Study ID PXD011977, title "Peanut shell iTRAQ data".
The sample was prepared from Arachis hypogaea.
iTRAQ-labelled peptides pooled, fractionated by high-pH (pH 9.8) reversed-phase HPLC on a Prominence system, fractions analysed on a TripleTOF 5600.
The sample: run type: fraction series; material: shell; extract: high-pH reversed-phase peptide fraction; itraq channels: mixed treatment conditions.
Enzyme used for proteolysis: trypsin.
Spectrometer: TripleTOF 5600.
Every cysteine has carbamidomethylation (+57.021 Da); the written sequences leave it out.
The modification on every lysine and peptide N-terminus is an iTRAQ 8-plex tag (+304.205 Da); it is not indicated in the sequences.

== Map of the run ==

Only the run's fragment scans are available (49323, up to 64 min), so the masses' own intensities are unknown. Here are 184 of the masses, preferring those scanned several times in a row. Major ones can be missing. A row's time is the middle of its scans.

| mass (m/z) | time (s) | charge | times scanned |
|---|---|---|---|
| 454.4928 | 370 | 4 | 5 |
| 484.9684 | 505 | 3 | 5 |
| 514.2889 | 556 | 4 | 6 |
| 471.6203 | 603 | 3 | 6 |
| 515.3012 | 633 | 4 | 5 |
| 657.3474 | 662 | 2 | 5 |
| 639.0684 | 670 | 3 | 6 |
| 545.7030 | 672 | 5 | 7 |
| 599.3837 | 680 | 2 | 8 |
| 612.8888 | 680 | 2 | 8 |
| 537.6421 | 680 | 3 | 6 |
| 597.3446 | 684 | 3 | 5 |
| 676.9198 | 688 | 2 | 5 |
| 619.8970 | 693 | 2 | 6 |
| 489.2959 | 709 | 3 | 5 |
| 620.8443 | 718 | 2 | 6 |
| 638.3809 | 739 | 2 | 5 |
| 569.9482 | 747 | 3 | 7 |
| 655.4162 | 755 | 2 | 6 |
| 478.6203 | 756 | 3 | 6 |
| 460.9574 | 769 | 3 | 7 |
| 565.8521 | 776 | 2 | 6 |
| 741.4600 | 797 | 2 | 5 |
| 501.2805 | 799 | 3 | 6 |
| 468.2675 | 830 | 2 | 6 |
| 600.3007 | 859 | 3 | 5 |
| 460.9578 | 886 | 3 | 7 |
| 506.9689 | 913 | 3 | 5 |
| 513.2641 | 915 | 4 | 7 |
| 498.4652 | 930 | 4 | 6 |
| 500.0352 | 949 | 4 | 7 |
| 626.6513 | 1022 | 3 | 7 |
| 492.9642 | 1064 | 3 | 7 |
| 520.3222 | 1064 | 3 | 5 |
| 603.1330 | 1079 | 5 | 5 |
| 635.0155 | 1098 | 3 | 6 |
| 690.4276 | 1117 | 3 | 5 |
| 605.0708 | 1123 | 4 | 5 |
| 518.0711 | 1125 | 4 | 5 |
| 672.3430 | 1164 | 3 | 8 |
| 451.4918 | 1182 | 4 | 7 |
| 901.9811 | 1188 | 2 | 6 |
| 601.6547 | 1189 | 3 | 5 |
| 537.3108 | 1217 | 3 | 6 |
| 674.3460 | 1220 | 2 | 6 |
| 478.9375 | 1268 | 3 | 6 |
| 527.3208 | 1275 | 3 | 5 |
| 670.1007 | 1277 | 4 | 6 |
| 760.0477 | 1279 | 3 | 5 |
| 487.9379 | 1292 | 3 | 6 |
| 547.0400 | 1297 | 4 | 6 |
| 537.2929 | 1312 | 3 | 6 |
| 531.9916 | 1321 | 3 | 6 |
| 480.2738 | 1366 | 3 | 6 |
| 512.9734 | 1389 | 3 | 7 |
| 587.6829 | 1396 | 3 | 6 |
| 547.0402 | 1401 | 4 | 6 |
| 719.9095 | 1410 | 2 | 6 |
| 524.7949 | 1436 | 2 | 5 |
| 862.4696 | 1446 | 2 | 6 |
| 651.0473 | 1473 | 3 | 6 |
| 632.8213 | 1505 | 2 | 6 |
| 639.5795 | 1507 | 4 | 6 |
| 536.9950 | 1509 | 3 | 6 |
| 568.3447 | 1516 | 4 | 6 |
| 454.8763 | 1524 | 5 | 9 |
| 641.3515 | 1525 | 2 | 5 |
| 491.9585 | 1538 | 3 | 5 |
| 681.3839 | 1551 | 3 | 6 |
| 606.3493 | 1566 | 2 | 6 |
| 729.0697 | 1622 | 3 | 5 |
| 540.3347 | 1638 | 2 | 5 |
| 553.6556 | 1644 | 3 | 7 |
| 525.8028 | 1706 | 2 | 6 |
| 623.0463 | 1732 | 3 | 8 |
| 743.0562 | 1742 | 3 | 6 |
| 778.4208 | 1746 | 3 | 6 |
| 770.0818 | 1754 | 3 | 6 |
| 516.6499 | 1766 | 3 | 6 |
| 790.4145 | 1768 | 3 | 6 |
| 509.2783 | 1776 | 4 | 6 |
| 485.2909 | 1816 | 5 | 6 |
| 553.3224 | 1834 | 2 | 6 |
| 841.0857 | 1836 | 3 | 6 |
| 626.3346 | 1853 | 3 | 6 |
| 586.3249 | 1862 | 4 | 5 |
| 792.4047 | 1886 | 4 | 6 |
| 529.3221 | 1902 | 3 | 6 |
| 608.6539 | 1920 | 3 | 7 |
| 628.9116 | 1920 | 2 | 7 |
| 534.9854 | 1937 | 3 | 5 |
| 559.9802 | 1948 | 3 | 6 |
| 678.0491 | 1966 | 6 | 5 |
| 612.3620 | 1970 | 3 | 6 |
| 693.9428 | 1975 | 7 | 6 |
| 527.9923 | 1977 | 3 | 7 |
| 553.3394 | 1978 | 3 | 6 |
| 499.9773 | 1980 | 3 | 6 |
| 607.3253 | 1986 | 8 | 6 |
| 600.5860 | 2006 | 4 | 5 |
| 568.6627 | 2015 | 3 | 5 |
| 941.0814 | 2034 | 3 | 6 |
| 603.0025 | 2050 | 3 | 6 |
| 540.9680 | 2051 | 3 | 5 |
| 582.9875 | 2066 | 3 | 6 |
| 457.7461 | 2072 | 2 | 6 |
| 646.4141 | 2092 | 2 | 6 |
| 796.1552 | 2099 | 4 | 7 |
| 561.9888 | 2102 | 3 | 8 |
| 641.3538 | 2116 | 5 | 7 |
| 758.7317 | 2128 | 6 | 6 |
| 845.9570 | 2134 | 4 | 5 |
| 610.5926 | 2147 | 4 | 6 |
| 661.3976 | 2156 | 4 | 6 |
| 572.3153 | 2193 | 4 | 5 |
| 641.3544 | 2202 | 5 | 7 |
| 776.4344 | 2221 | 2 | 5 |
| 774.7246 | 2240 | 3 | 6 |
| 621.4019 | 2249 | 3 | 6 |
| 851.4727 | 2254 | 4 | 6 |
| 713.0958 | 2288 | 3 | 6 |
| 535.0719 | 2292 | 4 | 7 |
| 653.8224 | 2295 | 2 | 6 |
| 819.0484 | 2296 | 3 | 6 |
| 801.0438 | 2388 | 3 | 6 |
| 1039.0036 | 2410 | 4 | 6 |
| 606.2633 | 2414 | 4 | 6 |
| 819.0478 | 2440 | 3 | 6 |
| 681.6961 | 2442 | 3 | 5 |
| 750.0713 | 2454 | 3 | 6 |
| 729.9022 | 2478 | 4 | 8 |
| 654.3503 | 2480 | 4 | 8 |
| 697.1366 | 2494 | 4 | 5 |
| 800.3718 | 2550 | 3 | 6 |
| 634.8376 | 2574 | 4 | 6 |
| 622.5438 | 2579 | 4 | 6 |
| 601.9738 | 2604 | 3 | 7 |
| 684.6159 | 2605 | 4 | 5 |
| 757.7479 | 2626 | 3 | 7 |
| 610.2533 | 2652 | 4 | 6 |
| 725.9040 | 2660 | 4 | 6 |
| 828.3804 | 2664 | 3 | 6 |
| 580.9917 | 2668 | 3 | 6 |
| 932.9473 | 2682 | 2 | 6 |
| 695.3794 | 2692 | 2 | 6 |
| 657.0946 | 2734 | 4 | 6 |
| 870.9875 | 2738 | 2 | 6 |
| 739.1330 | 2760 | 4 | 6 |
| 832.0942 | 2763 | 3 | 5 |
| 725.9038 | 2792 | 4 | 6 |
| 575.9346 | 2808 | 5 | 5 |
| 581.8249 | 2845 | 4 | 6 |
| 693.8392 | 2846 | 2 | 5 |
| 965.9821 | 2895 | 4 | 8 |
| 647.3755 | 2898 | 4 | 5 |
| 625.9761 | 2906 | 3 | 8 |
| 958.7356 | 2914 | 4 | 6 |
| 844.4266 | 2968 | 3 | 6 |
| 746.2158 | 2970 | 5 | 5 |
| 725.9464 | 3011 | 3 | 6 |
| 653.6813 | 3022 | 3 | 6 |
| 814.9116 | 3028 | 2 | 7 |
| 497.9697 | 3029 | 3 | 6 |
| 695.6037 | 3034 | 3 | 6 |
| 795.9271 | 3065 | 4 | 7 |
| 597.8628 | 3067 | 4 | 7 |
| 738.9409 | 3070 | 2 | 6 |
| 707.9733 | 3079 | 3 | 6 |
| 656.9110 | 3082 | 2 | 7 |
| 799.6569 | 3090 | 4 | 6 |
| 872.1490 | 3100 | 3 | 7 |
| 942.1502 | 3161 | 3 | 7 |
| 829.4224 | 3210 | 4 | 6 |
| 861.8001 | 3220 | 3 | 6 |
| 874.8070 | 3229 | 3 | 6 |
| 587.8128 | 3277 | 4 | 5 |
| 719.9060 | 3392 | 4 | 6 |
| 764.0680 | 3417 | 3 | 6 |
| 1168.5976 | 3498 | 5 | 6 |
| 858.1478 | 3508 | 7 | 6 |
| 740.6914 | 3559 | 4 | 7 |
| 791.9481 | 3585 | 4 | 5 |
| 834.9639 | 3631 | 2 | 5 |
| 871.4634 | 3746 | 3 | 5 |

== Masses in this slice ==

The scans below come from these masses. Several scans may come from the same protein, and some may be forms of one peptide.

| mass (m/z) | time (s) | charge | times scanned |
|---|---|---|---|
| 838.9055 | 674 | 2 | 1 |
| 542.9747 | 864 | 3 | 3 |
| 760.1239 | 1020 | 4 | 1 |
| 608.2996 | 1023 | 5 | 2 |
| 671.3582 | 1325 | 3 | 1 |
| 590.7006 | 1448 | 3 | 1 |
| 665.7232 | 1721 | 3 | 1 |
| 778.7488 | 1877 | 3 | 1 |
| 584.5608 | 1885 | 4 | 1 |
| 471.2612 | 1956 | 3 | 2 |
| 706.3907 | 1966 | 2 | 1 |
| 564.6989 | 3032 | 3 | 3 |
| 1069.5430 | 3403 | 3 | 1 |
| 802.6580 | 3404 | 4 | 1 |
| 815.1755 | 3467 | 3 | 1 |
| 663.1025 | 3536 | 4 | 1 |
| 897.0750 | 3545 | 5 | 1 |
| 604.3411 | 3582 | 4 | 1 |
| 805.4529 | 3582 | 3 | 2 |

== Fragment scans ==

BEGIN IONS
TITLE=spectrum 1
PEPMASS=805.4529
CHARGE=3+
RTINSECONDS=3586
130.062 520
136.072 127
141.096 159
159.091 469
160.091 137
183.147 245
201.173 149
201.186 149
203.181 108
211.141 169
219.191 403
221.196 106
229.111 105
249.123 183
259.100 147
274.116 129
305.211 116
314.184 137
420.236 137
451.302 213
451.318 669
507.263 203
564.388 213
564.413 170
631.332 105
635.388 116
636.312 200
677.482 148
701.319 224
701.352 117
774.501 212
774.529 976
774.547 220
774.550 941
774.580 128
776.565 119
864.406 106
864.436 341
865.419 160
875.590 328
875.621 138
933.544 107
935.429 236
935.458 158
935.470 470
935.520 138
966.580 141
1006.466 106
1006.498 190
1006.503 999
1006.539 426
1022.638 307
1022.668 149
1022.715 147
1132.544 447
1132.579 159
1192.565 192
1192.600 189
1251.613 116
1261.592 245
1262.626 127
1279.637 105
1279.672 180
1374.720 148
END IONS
Fragment matches:
  159.091 Imm-W
  305.211 tag ion
  451.318 y1
  507.263 b2
  564.413 y2
  636.312 b3
  677.482 y3
  774.547 y4
  864.436 b5
  875.590 y5
  935.458 b6
  1006.498 b7
  1022.668 y6
  1192.565 b8
  1261.592 b9-H2O
Match: SDELDAAWSLFTPLLK, 0.99

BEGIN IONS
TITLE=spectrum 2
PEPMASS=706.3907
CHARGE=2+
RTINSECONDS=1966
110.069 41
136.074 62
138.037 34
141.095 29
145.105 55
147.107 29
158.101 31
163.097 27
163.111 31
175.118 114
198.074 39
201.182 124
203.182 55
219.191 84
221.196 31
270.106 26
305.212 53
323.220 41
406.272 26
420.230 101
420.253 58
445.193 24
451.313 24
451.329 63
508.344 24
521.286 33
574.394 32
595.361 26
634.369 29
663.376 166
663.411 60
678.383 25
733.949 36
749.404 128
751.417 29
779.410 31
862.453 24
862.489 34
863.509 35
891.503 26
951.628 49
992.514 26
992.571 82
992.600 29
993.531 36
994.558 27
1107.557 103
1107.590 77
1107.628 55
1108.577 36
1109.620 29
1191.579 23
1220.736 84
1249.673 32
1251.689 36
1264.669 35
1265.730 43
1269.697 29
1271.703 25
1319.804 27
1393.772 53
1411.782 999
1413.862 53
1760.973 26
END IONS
Fragment matches:
  175.118 y1
  305.212 tag ion
  521.286 b2
  634.369 b3
  663.376 y5
  749.404 b4
  862.489 b5
  891.503 y7
Match: DTIDLFVER, 0.90

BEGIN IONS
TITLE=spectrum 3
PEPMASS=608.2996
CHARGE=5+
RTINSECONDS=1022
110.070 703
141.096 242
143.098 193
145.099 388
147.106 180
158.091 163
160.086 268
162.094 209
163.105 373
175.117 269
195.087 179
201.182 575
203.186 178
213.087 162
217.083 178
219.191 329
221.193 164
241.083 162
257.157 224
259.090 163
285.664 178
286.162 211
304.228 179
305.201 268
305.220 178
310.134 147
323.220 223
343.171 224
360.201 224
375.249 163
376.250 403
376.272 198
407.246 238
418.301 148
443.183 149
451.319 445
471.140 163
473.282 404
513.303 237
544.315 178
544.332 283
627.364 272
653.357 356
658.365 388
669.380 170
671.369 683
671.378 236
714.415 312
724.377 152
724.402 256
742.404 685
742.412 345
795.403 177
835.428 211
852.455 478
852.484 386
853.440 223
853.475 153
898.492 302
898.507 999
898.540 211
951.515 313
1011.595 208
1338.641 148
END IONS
Fragment matches:
  110.070 Imm-H
  158.091 y1-NH3
  175.117 y1
  195.087 internal HG
  217.083 internal SE
  257.157 b2^2+
  285.664 b3^2+
  343.171 y4-NH3
  360.201 y4
  376.250 b1
  473.282 y5
  513.303 b2
  544.315 y6
  653.357 b4-H2O
  658.365 y7
  671.378 b4
  714.415 a5
  724.402 b5-H2O
  742.412 b5
  835.428 y9-NH3
  852.455 y9
  898.507 b7
  951.515 y10
  1011.595 b8
  1338.641 y14
Match: AHGTAVGLPTEDDMGNSEVGHNALGAGR, 0.99

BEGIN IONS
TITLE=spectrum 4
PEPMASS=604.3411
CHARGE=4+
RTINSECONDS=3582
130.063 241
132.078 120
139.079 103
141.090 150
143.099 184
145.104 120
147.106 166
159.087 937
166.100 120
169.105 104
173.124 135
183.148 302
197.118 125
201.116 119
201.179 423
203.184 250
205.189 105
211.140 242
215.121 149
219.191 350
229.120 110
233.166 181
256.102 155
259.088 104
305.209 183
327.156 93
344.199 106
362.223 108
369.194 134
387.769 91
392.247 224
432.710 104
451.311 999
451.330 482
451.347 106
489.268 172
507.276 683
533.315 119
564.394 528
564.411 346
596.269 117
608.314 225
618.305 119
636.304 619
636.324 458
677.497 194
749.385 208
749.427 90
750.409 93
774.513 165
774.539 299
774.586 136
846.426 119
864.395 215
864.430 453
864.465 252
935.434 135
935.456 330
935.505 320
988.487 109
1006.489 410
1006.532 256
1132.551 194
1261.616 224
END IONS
Same neutral mass as scan 1, in a different charge state and at about the same time. Recurring here: that scan's b2, b3, b5, b6, b7, y1, y3 and y4.
Fragment matches:
  305.209 tag ion
  387.769 y4^2+
  392.247 b1
  451.311 y1
  489.268 b2-H2O
  507.276 b2
  564.394 y2
  608.314 a3
  618.305 b3-H2O
  636.324 b3
  677.497 y3
  749.385 b4
  774.539 y4
  846.426 b5-H2O
  864.430 b5
  935.456 b6
  988.487 b7-H2O
  1006.489 b7
  1261.616 b9-H2O
Match: SDELDAAWSLFTPLLK, 0.99

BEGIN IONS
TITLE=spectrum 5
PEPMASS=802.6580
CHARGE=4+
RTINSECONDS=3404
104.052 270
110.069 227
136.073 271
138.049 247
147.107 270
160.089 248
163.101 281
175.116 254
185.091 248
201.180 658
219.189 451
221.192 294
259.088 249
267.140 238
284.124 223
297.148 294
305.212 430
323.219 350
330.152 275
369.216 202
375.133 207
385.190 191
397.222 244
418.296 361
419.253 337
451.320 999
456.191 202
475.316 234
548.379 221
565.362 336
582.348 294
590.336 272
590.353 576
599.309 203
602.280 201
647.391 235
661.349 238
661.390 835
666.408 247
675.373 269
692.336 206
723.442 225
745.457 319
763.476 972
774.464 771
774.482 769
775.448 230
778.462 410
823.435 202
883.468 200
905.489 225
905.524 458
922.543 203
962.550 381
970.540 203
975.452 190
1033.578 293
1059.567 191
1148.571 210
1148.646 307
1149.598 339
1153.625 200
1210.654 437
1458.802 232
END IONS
Fragment matches:
  104.052 Imm-M
  305.212 tag ion
  375.133 internal MQD
  418.296 b1
  451.320 y1
  475.316 b2
  565.362 y2
  590.353 b3
  661.390 b4
  666.408 y3
  745.457 y4-H2O
  763.476 y4
  774.464 b5
  905.524 b6
  1033.578 b7
  1148.571 b8
Match: LGN[Deamidated]ALMQDPSMSAMLESFTNPTNK as its M+1 isotope, 0.80; or LGN[Deamidated]ALMQDPSMSAMLESFTN[Deamidated]PTNK, 0.10

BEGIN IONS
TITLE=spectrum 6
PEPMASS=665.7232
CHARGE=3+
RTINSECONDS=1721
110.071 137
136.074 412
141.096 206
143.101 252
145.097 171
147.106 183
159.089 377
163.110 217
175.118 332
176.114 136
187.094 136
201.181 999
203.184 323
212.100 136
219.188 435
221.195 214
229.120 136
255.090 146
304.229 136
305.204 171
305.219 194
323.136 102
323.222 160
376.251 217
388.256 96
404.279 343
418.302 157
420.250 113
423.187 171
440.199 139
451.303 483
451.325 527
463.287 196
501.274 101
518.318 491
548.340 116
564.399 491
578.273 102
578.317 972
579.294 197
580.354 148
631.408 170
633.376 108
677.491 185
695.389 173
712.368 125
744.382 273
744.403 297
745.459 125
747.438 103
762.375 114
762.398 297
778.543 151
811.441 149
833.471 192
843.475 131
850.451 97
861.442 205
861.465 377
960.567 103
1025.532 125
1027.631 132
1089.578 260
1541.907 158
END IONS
Fragment matches:
  376.251 b1
  451.325 y1
  463.287 b2
  518.318 y6^2+
  564.399 y2
  578.317 b3
  677.491 y3
  744.382 b5-H2O
  762.398 b5
  778.543 y4
  833.471 a6
  861.465 b6
  1089.578 b8
Match: ASDPSVVEQTLLK, 0.99

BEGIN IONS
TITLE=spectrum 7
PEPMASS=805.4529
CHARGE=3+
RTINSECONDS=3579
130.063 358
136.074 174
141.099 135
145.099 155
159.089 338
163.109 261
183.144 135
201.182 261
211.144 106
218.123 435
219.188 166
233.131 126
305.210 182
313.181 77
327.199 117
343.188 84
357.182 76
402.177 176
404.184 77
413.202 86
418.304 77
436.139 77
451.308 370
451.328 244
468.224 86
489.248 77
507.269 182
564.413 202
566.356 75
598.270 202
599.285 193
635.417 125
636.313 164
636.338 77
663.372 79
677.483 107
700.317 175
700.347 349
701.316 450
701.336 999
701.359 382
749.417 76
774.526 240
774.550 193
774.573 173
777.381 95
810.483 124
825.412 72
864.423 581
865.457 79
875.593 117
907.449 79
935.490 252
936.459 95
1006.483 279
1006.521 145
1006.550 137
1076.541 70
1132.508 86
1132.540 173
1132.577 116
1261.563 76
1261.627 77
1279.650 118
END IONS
The same precursor as scan 1 and at about the same time. The peaks in common include scan 1's b2, b3, b5, b7, y2, y3, y4 and y5.
Fragment matches:
  159.089 Imm-W
  305.210 tag ion
  507.269 b2
  564.413 y2
  636.313 b3
  677.483 y3
  774.550 y4
  864.423 b5
  875.593 y5
  1006.483 b7
Match: SDELDAAWSLFTPLLK, 0.99

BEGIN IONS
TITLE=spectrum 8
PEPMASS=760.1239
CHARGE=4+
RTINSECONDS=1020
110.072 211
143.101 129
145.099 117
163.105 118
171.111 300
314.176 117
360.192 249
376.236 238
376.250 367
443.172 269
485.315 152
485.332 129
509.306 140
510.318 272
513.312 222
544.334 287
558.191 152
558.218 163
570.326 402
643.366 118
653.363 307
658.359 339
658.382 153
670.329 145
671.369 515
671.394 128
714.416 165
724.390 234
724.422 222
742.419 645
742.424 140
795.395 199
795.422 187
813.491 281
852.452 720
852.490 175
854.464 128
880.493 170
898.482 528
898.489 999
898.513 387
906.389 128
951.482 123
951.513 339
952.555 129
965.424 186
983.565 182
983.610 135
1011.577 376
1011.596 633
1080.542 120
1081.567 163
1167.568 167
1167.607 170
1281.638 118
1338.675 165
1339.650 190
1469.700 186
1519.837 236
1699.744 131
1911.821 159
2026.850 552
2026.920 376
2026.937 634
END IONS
Same neutral mass as scan 3, in a different charge state and at about the same time. Shared peaks include scan 3's b4, b5, b7, b8, y4, y7, y9 and y10.
Fragment matches:
  110.072 Imm-H
  171.111 internal AV
  360.192 y4
  376.250 b1
  485.315 a2
  513.312 b2
  570.326 b3
  653.363 b4-H2O
  658.359 y7
  671.369 b4
  724.390 b5-H2O
  742.419 b5
  795.422 y8
  852.452 y9
  880.493 b7-H2O
  898.513 b7
  906.389 y18-NH3^2+
  951.513 y10
  965.424 y19^2+
  1011.596 b8
  1080.542 y11
  1167.568 y12
  1281.638 y13
  1338.675 y14
  1339.650 b24^2+
  1469.700 y15
  1699.744 y17
  1911.821 y19-H2O
  2026.920 y20
Match: AHGTAVGLPTEDDMGNSEVGHNALGAGR, 0.99

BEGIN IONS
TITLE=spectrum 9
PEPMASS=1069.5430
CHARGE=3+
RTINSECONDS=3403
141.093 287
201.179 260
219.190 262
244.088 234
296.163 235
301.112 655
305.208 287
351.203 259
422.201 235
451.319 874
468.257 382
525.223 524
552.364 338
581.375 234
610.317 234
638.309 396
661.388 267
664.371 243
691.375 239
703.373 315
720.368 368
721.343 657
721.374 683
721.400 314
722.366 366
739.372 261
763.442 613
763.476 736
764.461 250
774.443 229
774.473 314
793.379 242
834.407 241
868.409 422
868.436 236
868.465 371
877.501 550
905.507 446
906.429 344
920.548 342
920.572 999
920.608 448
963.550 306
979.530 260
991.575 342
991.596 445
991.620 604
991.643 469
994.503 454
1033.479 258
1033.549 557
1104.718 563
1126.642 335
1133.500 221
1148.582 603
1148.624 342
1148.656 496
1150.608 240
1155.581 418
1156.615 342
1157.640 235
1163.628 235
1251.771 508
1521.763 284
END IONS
Fragment matches:
  451.319 y1
  661.388 b4
  763.476 y4
  774.473 b5
  877.501 y5
  905.507 b6
  1033.549 b7
  1148.582 b8
Match: LGN[Deamidated]ALMQDPSMSAMLESFTNPTNK, 0.85; or none of these, 0.15

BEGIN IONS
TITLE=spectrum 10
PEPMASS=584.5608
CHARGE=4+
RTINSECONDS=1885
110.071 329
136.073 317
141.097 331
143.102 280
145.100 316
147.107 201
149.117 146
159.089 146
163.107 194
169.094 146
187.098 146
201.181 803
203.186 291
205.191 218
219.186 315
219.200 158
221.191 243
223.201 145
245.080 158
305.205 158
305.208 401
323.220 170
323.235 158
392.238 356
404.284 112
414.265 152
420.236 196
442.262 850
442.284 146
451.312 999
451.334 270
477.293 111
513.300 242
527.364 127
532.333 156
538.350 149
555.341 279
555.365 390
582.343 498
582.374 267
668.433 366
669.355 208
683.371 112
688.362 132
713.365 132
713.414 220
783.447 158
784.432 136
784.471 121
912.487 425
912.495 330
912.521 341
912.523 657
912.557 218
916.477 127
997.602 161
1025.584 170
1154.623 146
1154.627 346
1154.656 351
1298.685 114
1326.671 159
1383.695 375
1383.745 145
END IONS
Fragment matches:
  110.071 Imm-H
  305.208 tag ion
  392.238 b4^2+
  442.262 b1
  451.312 y1
  513.300 b6^2+
  527.364 a2
  668.433 b3
  784.432 y4
  912.495 b5
  1025.584 b6
  1154.627 b7
  1298.685 a9
  1326.671 b9
  1383.695 b10
Match: HILDEIEN[Deamidated]GGPAAMMK, 0.90

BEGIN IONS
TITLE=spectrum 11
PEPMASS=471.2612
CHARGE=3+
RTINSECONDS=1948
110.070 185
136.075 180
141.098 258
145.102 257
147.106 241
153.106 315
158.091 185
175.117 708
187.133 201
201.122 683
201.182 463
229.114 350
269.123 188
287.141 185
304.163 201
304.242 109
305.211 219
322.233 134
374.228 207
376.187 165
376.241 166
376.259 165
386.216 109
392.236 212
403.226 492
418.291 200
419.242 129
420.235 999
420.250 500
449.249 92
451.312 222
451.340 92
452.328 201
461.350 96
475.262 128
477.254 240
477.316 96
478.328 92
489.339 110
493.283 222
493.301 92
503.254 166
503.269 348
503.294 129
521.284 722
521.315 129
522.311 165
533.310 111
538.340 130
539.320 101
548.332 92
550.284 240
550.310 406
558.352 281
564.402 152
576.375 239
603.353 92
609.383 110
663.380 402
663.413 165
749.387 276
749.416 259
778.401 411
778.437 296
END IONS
Same neutral mass as scan 2, in a different charge state and at about the same time. Recurring here: that scan's b2, b4, y1 and y5.
Fragment matches:
  158.091 y1-NH3
  175.117 y1
  304.163 y2
  305.211 tag ion
  392.236 a1
  403.226 y3
  420.235 b1
  493.283 a2
  503.269 b2-H2O
  521.284 b2
  550.284 y4
  663.380 y5
  749.387 b4
  778.401 y6
Match: DTIDLFVER, 0.99

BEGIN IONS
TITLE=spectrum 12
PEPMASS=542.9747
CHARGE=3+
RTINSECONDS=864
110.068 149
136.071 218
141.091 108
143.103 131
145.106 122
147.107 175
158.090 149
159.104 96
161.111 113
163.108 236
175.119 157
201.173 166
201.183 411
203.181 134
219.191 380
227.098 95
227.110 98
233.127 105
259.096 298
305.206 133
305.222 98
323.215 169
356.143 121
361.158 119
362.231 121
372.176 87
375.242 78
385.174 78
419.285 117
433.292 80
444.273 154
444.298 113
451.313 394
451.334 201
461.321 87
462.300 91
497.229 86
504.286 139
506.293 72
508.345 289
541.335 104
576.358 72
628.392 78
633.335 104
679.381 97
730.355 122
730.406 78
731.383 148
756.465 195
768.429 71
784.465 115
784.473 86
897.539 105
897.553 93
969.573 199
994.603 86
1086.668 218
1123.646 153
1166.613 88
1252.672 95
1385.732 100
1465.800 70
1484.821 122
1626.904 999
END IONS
Fragment matches:
  158.090 y1-NH3
  175.119 y1
  375.242 y3
  461.321 b1
  504.286 y4
  541.335 b2-NH3
  633.335 y5
  784.465 b4
  897.553 b5
  994.603 b6
  1123.646 b7
  1166.613 y10
  1252.672 b8
Match: RPPELPEELSR, 0.90

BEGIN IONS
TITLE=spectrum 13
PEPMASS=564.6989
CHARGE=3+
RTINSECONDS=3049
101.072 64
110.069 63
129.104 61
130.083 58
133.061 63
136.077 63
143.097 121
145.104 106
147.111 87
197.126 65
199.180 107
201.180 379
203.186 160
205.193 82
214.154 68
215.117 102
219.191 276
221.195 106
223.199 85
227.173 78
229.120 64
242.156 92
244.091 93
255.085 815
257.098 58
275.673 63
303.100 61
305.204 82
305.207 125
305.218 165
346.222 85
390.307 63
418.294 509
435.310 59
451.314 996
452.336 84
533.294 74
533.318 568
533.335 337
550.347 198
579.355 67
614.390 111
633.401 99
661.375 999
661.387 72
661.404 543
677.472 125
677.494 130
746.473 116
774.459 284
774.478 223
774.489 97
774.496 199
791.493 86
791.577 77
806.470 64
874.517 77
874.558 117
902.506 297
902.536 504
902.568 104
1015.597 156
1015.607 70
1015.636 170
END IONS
Fragment matches:
  101.072 Imm-Q
  390.307 a1
  418.294 b1
  451.314 y1
  533.318 b2
  661.387 b3
  677.494 y3
  746.473 a4
  774.459 b4
  902.536 b5
  1015.607 b6
Match: LDQLQLLLK, 0.99

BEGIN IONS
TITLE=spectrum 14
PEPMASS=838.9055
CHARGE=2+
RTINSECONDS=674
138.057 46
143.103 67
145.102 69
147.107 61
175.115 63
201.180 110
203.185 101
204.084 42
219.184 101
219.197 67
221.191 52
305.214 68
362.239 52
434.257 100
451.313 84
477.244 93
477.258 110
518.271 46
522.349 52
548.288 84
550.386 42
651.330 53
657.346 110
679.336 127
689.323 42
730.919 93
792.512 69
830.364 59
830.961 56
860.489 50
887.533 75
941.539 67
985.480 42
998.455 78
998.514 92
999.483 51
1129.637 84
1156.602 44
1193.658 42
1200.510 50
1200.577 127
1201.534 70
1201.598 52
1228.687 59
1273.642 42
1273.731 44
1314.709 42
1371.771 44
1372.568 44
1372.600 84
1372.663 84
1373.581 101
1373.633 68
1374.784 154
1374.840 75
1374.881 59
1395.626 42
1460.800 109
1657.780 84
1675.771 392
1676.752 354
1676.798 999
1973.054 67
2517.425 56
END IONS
Fragment matches:
  175.115 y1
  362.239 b1
  477.258 b2
  518.271 y6
  548.288 b3
  679.336 b4
  998.455 y10
  1676.798 precursor
Match: GDAMPYGYGGTAGR, 0.70; or none of these, 0.30

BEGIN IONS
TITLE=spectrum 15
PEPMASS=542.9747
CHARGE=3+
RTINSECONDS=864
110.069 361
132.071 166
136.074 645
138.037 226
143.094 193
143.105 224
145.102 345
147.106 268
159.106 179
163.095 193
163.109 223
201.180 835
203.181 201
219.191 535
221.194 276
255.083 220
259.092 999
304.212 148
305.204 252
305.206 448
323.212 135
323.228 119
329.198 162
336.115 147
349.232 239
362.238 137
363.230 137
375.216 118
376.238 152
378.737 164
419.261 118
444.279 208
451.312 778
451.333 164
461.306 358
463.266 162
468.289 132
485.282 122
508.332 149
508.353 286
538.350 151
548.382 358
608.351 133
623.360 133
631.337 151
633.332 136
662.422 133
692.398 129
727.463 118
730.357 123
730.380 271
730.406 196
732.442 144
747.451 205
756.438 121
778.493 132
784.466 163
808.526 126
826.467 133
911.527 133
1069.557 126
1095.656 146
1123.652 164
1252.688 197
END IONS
The same precursor as scan 12 and at about the same time. The peaks in common include scan 12's b4, b7, b8 and y5.
Fragment matches:
  633.332 y5
  730.380 y6
  784.466 b4
  1069.557 y9
  1095.656 a7
  1123.652 b7
  1252.688 b8
Match: RPPELPEELSR, 0.90

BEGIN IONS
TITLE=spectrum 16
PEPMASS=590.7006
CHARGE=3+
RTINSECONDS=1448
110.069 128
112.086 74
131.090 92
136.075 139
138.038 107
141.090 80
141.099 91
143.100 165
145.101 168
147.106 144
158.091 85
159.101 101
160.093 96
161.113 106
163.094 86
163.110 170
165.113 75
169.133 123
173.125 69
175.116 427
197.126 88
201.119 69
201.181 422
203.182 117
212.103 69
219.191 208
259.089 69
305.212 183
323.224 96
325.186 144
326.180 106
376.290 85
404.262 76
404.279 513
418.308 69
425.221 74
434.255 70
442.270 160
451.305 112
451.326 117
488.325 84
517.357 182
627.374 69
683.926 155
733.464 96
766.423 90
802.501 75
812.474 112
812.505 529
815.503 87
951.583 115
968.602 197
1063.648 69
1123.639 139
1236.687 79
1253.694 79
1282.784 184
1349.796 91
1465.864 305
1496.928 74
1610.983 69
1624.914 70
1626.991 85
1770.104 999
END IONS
Fragment matches:
  158.091 y1-NH3
  175.116 y1
  305.212 tag ion
  325.186 internal PVQ
  376.290 a1
  404.279 b1
  442.270 internal VQIT
  488.325 y4
  517.357 b2
  627.374 y11^2+
  802.501 b5
  812.505 y7
  951.583 y8-NH3
  968.602 y8
  1123.639 y10-NH3
  1236.687 y11-NH3
  1282.784 b9
  1349.796 y12-NH3
  1496.928 b11
  1770.104 precursor
Match: VILGDRPVQITVR, 0.99

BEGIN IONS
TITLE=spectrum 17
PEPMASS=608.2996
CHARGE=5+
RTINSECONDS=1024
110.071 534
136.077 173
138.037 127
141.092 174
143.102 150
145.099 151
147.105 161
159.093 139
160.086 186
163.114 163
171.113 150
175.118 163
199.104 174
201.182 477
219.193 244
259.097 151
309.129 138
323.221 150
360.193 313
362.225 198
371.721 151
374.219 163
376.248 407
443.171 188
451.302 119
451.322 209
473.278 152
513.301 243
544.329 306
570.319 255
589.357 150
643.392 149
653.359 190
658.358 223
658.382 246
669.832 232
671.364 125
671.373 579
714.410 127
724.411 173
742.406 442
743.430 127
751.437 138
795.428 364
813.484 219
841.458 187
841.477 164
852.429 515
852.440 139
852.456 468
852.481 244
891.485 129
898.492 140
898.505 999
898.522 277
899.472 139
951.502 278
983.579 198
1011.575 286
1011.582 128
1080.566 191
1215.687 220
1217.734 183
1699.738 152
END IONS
The same precursor as scan 3 and at about the same time. Shared peaks include that scan's b7, b8, y1, y4, y5, y7, y9 and y10.
Fragment matches:
  110.071 Imm-H
  171.113 internal AV
  175.118 y1
  309.129 internal GHN
  360.193 y4
  376.248 b1
  443.171 internal PTED
  473.278 y5
  513.301 b2
  544.329 y6
  570.319 b3
  653.359 b4-H2O
  658.358 y7
  669.832 y14^2+
  671.373 b4
  724.411 b5-H2O
  742.406 b5
  795.428 y8
  813.484 a6
  841.477 b6
  852.440 y9
  898.505 b7
  951.502 y10
  1011.582 b8
  1080.566 y11
  1699.738 y17
Match: AHGTAVGLPTEDDMGNSEVGHNALGAGR, 0.99

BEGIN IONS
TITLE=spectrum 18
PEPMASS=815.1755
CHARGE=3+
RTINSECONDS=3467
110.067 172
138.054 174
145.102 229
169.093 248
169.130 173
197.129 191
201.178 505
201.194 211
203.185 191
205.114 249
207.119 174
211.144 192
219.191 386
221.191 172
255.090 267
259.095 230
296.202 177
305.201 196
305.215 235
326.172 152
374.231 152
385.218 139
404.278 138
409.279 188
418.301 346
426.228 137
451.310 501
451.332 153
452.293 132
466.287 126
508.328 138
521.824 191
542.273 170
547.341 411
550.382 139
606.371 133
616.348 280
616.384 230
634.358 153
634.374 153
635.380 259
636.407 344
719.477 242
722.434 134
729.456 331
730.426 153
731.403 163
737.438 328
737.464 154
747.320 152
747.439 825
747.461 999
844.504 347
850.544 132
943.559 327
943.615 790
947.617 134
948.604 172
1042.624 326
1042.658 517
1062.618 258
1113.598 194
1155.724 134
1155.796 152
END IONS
Fragment matches:
  305.215 tag ion
  326.172 internal IDP
  418.301 b1
  451.310 y1
  547.341 b2
  606.371 a3
  634.374 b3
  636.407 y3
  729.456 b4-H2O
  737.438 y4
  747.461 b4
  844.504 b5
  850.544 y5
  943.559 b6
  1042.658 b7
  1062.618 y7
  1155.724 b8
Match: LESIPVVLIIDPITGQK, 0.50; or LESIPVVLLIDPITGQK, 0.50

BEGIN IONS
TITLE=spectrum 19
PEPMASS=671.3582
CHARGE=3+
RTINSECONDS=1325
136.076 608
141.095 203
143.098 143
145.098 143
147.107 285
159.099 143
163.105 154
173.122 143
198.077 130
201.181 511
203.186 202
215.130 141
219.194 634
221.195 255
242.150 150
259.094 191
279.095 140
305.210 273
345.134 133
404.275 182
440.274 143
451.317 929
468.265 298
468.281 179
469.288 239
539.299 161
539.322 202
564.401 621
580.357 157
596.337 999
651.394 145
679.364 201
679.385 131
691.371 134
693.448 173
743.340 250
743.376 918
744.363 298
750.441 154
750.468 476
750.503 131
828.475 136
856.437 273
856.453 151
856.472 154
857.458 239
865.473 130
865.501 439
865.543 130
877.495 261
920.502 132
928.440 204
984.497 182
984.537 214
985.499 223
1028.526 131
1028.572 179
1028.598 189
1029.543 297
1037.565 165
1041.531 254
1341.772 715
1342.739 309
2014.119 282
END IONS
Fragment matches:
  136.076 Imm-Y
  440.274 a1
  451.317 y1
  468.281 b1
  539.322 b2
  564.401 y2
  596.337 b3
  693.448 y3
  743.376 b4
  750.468 y4
  856.453 b5
  865.501 y5
  984.497 b6
  985.499 b6 iso1
  1028.572 y6
Match: YAGM[Oxidation]LQYDGELK, 0.99

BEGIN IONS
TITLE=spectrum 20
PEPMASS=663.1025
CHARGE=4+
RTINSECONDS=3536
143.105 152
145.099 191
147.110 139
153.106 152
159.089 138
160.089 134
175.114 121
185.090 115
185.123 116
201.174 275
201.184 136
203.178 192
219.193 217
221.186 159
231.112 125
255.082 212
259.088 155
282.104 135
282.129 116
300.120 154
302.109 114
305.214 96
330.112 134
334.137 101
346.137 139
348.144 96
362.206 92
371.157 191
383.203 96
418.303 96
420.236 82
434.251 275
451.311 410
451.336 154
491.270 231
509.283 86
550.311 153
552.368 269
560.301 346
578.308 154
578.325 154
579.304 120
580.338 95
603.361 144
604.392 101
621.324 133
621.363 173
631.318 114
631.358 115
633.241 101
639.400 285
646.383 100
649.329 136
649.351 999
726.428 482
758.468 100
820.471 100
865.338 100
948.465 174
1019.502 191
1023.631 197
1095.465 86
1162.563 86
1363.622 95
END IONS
Fragment matches:
  300.120 internal PSD
  305.214 tag ion
  334.137 internal DAF
  371.157 internal APSD
  434.251 b1
  451.311 y1
  491.270 b2
  550.311 a3
  552.368 y2
  560.301 b3-H2O
  578.308 b3
  639.400 y3
  649.351 b4
  726.428 y4
  948.465 b7
  1019.502 b8
  1023.631 y7
Match: EGSAPSDAFDTMIALLSSTK, 0.99

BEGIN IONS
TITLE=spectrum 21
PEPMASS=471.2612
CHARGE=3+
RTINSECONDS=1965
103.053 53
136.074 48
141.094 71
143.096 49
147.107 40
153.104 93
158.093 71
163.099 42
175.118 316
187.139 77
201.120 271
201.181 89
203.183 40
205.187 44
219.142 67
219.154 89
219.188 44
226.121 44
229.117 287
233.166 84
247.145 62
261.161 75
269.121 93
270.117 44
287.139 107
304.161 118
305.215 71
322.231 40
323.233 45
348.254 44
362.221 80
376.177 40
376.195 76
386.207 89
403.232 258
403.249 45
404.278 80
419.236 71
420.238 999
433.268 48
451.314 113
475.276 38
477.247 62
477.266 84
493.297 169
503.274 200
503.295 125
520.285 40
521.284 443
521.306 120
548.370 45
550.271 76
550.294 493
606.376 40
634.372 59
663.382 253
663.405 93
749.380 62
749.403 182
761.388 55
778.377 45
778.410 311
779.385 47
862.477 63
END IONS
Same precursor as scan 11 and at about the same time. Recurring here: scan 11's b2, b4, y1, y2, y3, y4, y5 and y6.
Fragment matches:
  158.093 y1-NH3
  175.118 y1
  229.117 internal ID
  233.166 internal LF-CO
  247.145 internal FV
  261.161 internal LF
  287.139 y2-NH3
  304.161 y2
  386.207 y3-NH3
  403.232 y3
  420.238 b1
  493.297 a2
  503.274 b2-H2O
  521.284 b2
  550.294 y4
  606.376 a3
  634.372 b3
  663.382 y5
  749.403 b4
  761.388 y6-NH3
  778.410 y6
  862.477 b5
Match: DTIDLFVER, 0.99

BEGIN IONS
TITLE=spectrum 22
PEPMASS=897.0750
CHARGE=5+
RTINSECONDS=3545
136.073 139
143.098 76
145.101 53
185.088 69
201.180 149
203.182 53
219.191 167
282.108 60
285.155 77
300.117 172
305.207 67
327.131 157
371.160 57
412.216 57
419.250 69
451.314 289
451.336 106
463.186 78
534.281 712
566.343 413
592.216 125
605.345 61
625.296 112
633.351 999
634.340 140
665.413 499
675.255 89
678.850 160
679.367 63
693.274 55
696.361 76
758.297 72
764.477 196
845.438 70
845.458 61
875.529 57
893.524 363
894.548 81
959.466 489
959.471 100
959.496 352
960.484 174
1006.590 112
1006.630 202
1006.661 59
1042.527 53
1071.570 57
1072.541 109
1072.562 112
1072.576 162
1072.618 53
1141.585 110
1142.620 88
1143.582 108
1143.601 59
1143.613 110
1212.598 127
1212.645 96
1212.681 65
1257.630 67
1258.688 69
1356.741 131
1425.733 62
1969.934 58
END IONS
Fragment matches:
  136.073 Imm-Y
  282.108 internal PSD-H2O
  285.155 internal ANV
  300.117 internal PSD
  327.131 internal PDGG
  419.250 b1
  451.314 y1
  534.281 b2
  566.343 y2
  605.345 a3
  633.351 b3
  665.413 y3
  693.274 internal PSDYET
  764.477 y4
  845.438 b5
  893.524 y5
  959.471 b7
  1006.590 y6
  1072.562 b8
  1143.601 b9
  1212.645 y19^2+
  1257.630 b10
Match: NDVPDGGLANVAATVMNLHGFVAPSDYETTLIEVVDK as its M+1 isotope, 0.80; or NDVPDGGLANVAATVMN[Deamidated]LHGFVAPSDYETTLIEVVDK, 0.10

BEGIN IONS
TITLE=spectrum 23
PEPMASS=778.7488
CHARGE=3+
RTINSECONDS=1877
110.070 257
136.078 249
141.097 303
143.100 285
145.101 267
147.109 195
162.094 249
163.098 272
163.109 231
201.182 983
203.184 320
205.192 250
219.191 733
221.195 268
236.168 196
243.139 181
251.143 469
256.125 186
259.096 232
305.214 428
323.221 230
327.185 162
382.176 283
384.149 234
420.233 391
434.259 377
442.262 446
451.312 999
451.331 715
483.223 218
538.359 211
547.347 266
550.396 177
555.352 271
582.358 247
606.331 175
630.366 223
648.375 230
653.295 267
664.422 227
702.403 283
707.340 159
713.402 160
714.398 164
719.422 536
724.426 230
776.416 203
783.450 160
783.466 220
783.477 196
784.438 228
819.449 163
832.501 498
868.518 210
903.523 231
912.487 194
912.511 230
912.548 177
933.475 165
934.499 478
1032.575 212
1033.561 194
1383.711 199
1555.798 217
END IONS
Relative to scan 10, this peptide measures about 0.99 Da lighter. Recurring here: that scan's b5, y1 and y4.
Fragment matches:
  110.070 Imm-H
  305.214 tag ion
  451.312 y1
  555.352 b2
  582.358 y2
  713.402 y3
  783.466 b4
  784.438 y4
  912.511 b5
  933.475 b15-H2O^2+
Match: HILDEIENGGPAAMMK, 0.90

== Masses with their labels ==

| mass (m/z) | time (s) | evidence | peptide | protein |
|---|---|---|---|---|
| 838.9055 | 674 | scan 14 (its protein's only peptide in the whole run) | GDAMPYGYGGTAGR (uncertain) | DUF1421 domain-containing protein (A0A445A536), if the peptide is right (rests on one peptide) |
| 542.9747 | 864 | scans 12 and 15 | RPPELPEELSR | TraB domain-containing protein (A0A445E0M5) |
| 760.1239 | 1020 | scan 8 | AHGTAVGLPTEDDMGNSEVGHNALGAGR | 2,3-bisphosphoglycerate-independent phosphoglycerate mutase (A0A445DE35) |
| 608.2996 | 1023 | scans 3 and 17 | AHGTAVGLPTEDDMGNSEVGHNALGAGR | 2,3-bisphosphoglycerate-independent phosphoglycerate mutase (A0A445DE35) |
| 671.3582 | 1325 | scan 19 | YAGM[Oxidation]LQYDGELK | 2,3-bisphosphoglycerate-independent phosphoglycerate mutase (A0A445DE35) |
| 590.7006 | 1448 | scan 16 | VILGDRPVQITVR | TraB domain-containing protein (A0A445E0M5) |
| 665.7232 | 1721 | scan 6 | ASDPSVVEQTLLK | C2 domain-containing protein (A0A444ZXD0) |
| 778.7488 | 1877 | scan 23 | HILDEIENGGPAAMMK | Ankyrin repeat domain-containing protein 2B (A0A445CY91) |
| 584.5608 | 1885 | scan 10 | HILDEIEN[Deamidated]GGPAAMMK | Ankyrin repeat domain-containing protein 2B (A0A445CY91) |
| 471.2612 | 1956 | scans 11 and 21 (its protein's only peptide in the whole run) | DTIDLFVER | adenine phosphoribosyltransferase (A0A445C8I1) (rests on one peptide) |
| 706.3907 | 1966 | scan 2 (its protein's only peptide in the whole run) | DTIDLFVER | adenine phosphoribosyltransferase (A0A445C8I1) (rests on one peptide) |
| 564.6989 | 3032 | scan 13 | LDQLQLLLK | 2,3-bisphosphoglycerate-independent phosphoglycerate mutase (A0A445DE35) |
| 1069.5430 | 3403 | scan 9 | LGN[Deamidated]ALMQDPSMSAMLESFTNPTNK | Ankyrin repeat domain-containing protein 2B (A0A445CY91) |
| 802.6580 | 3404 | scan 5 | LGN[Deamidated]ALMQDPSMSAMLESFTNPTNK as its M+1 isotope (modification uncertain) | Ankyrin repeat domain-containing protein 2B (A0A445CY91) |
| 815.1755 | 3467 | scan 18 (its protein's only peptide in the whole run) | LESIPVVLIIDPITGQK (I or L uncertain) | UBX domain-containing protein (A0A445ALV1) (rests on one peptide) |
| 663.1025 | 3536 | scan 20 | EGSAPSDAFDTMIALLSSTK | C2 domain-containing protein (A0A444ZXD0) |
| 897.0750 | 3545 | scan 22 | NDVPDGGLANVAATVMNLHGFVAPSDYETTLIEVVDK as its M+1 isotope (uncertain) | 2,3-bisphosphoglycerate-independent phosphoglycerate mutase (A0A445DE35) |
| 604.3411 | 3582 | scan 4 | SDELDAAWSLFTPLLK | Glucose-6-phosphate 1-dehydrogenase (A0A445BPS8) |
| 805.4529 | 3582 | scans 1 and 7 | SDELDAAWSLFTPLLK | Glucose-6-phosphate 1-dehydrogenase (A0A445BPS8) |

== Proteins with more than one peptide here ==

- Scans 3, 8, 13, 17, 19 and 22: 4 peptides of 2,3-bisphosphoglycerate-independent phosphoglycerate mutase (Ahy_A04g018609, A0A445DE35). These scans cover residues 66-93, 144-152, 316-327 and 524-560 of its 560 residues.
- Scans 5, 9, 10 and 23: 2 peptides of Ankyrin repeat domain-containing protein 2B (Ahy_A05g021723, A0A445CY91). These scans cover residues 123-146 and 164-179 of its 345 residues.
- Scans 6 and 20: 2 peptides of C2 domain-containing protein (Ahy_B03g063448, A0A444ZXD0). These scans cover residues 470-482 and 716-735 of its 2230 residues.
- Scans 12, 15 and 16: 2 peptides of TraB domain-containing protein (Ahy_A03g015524, A0A445E0M5). These scans cover residues 124-134 and 253-265 of its 412 residues.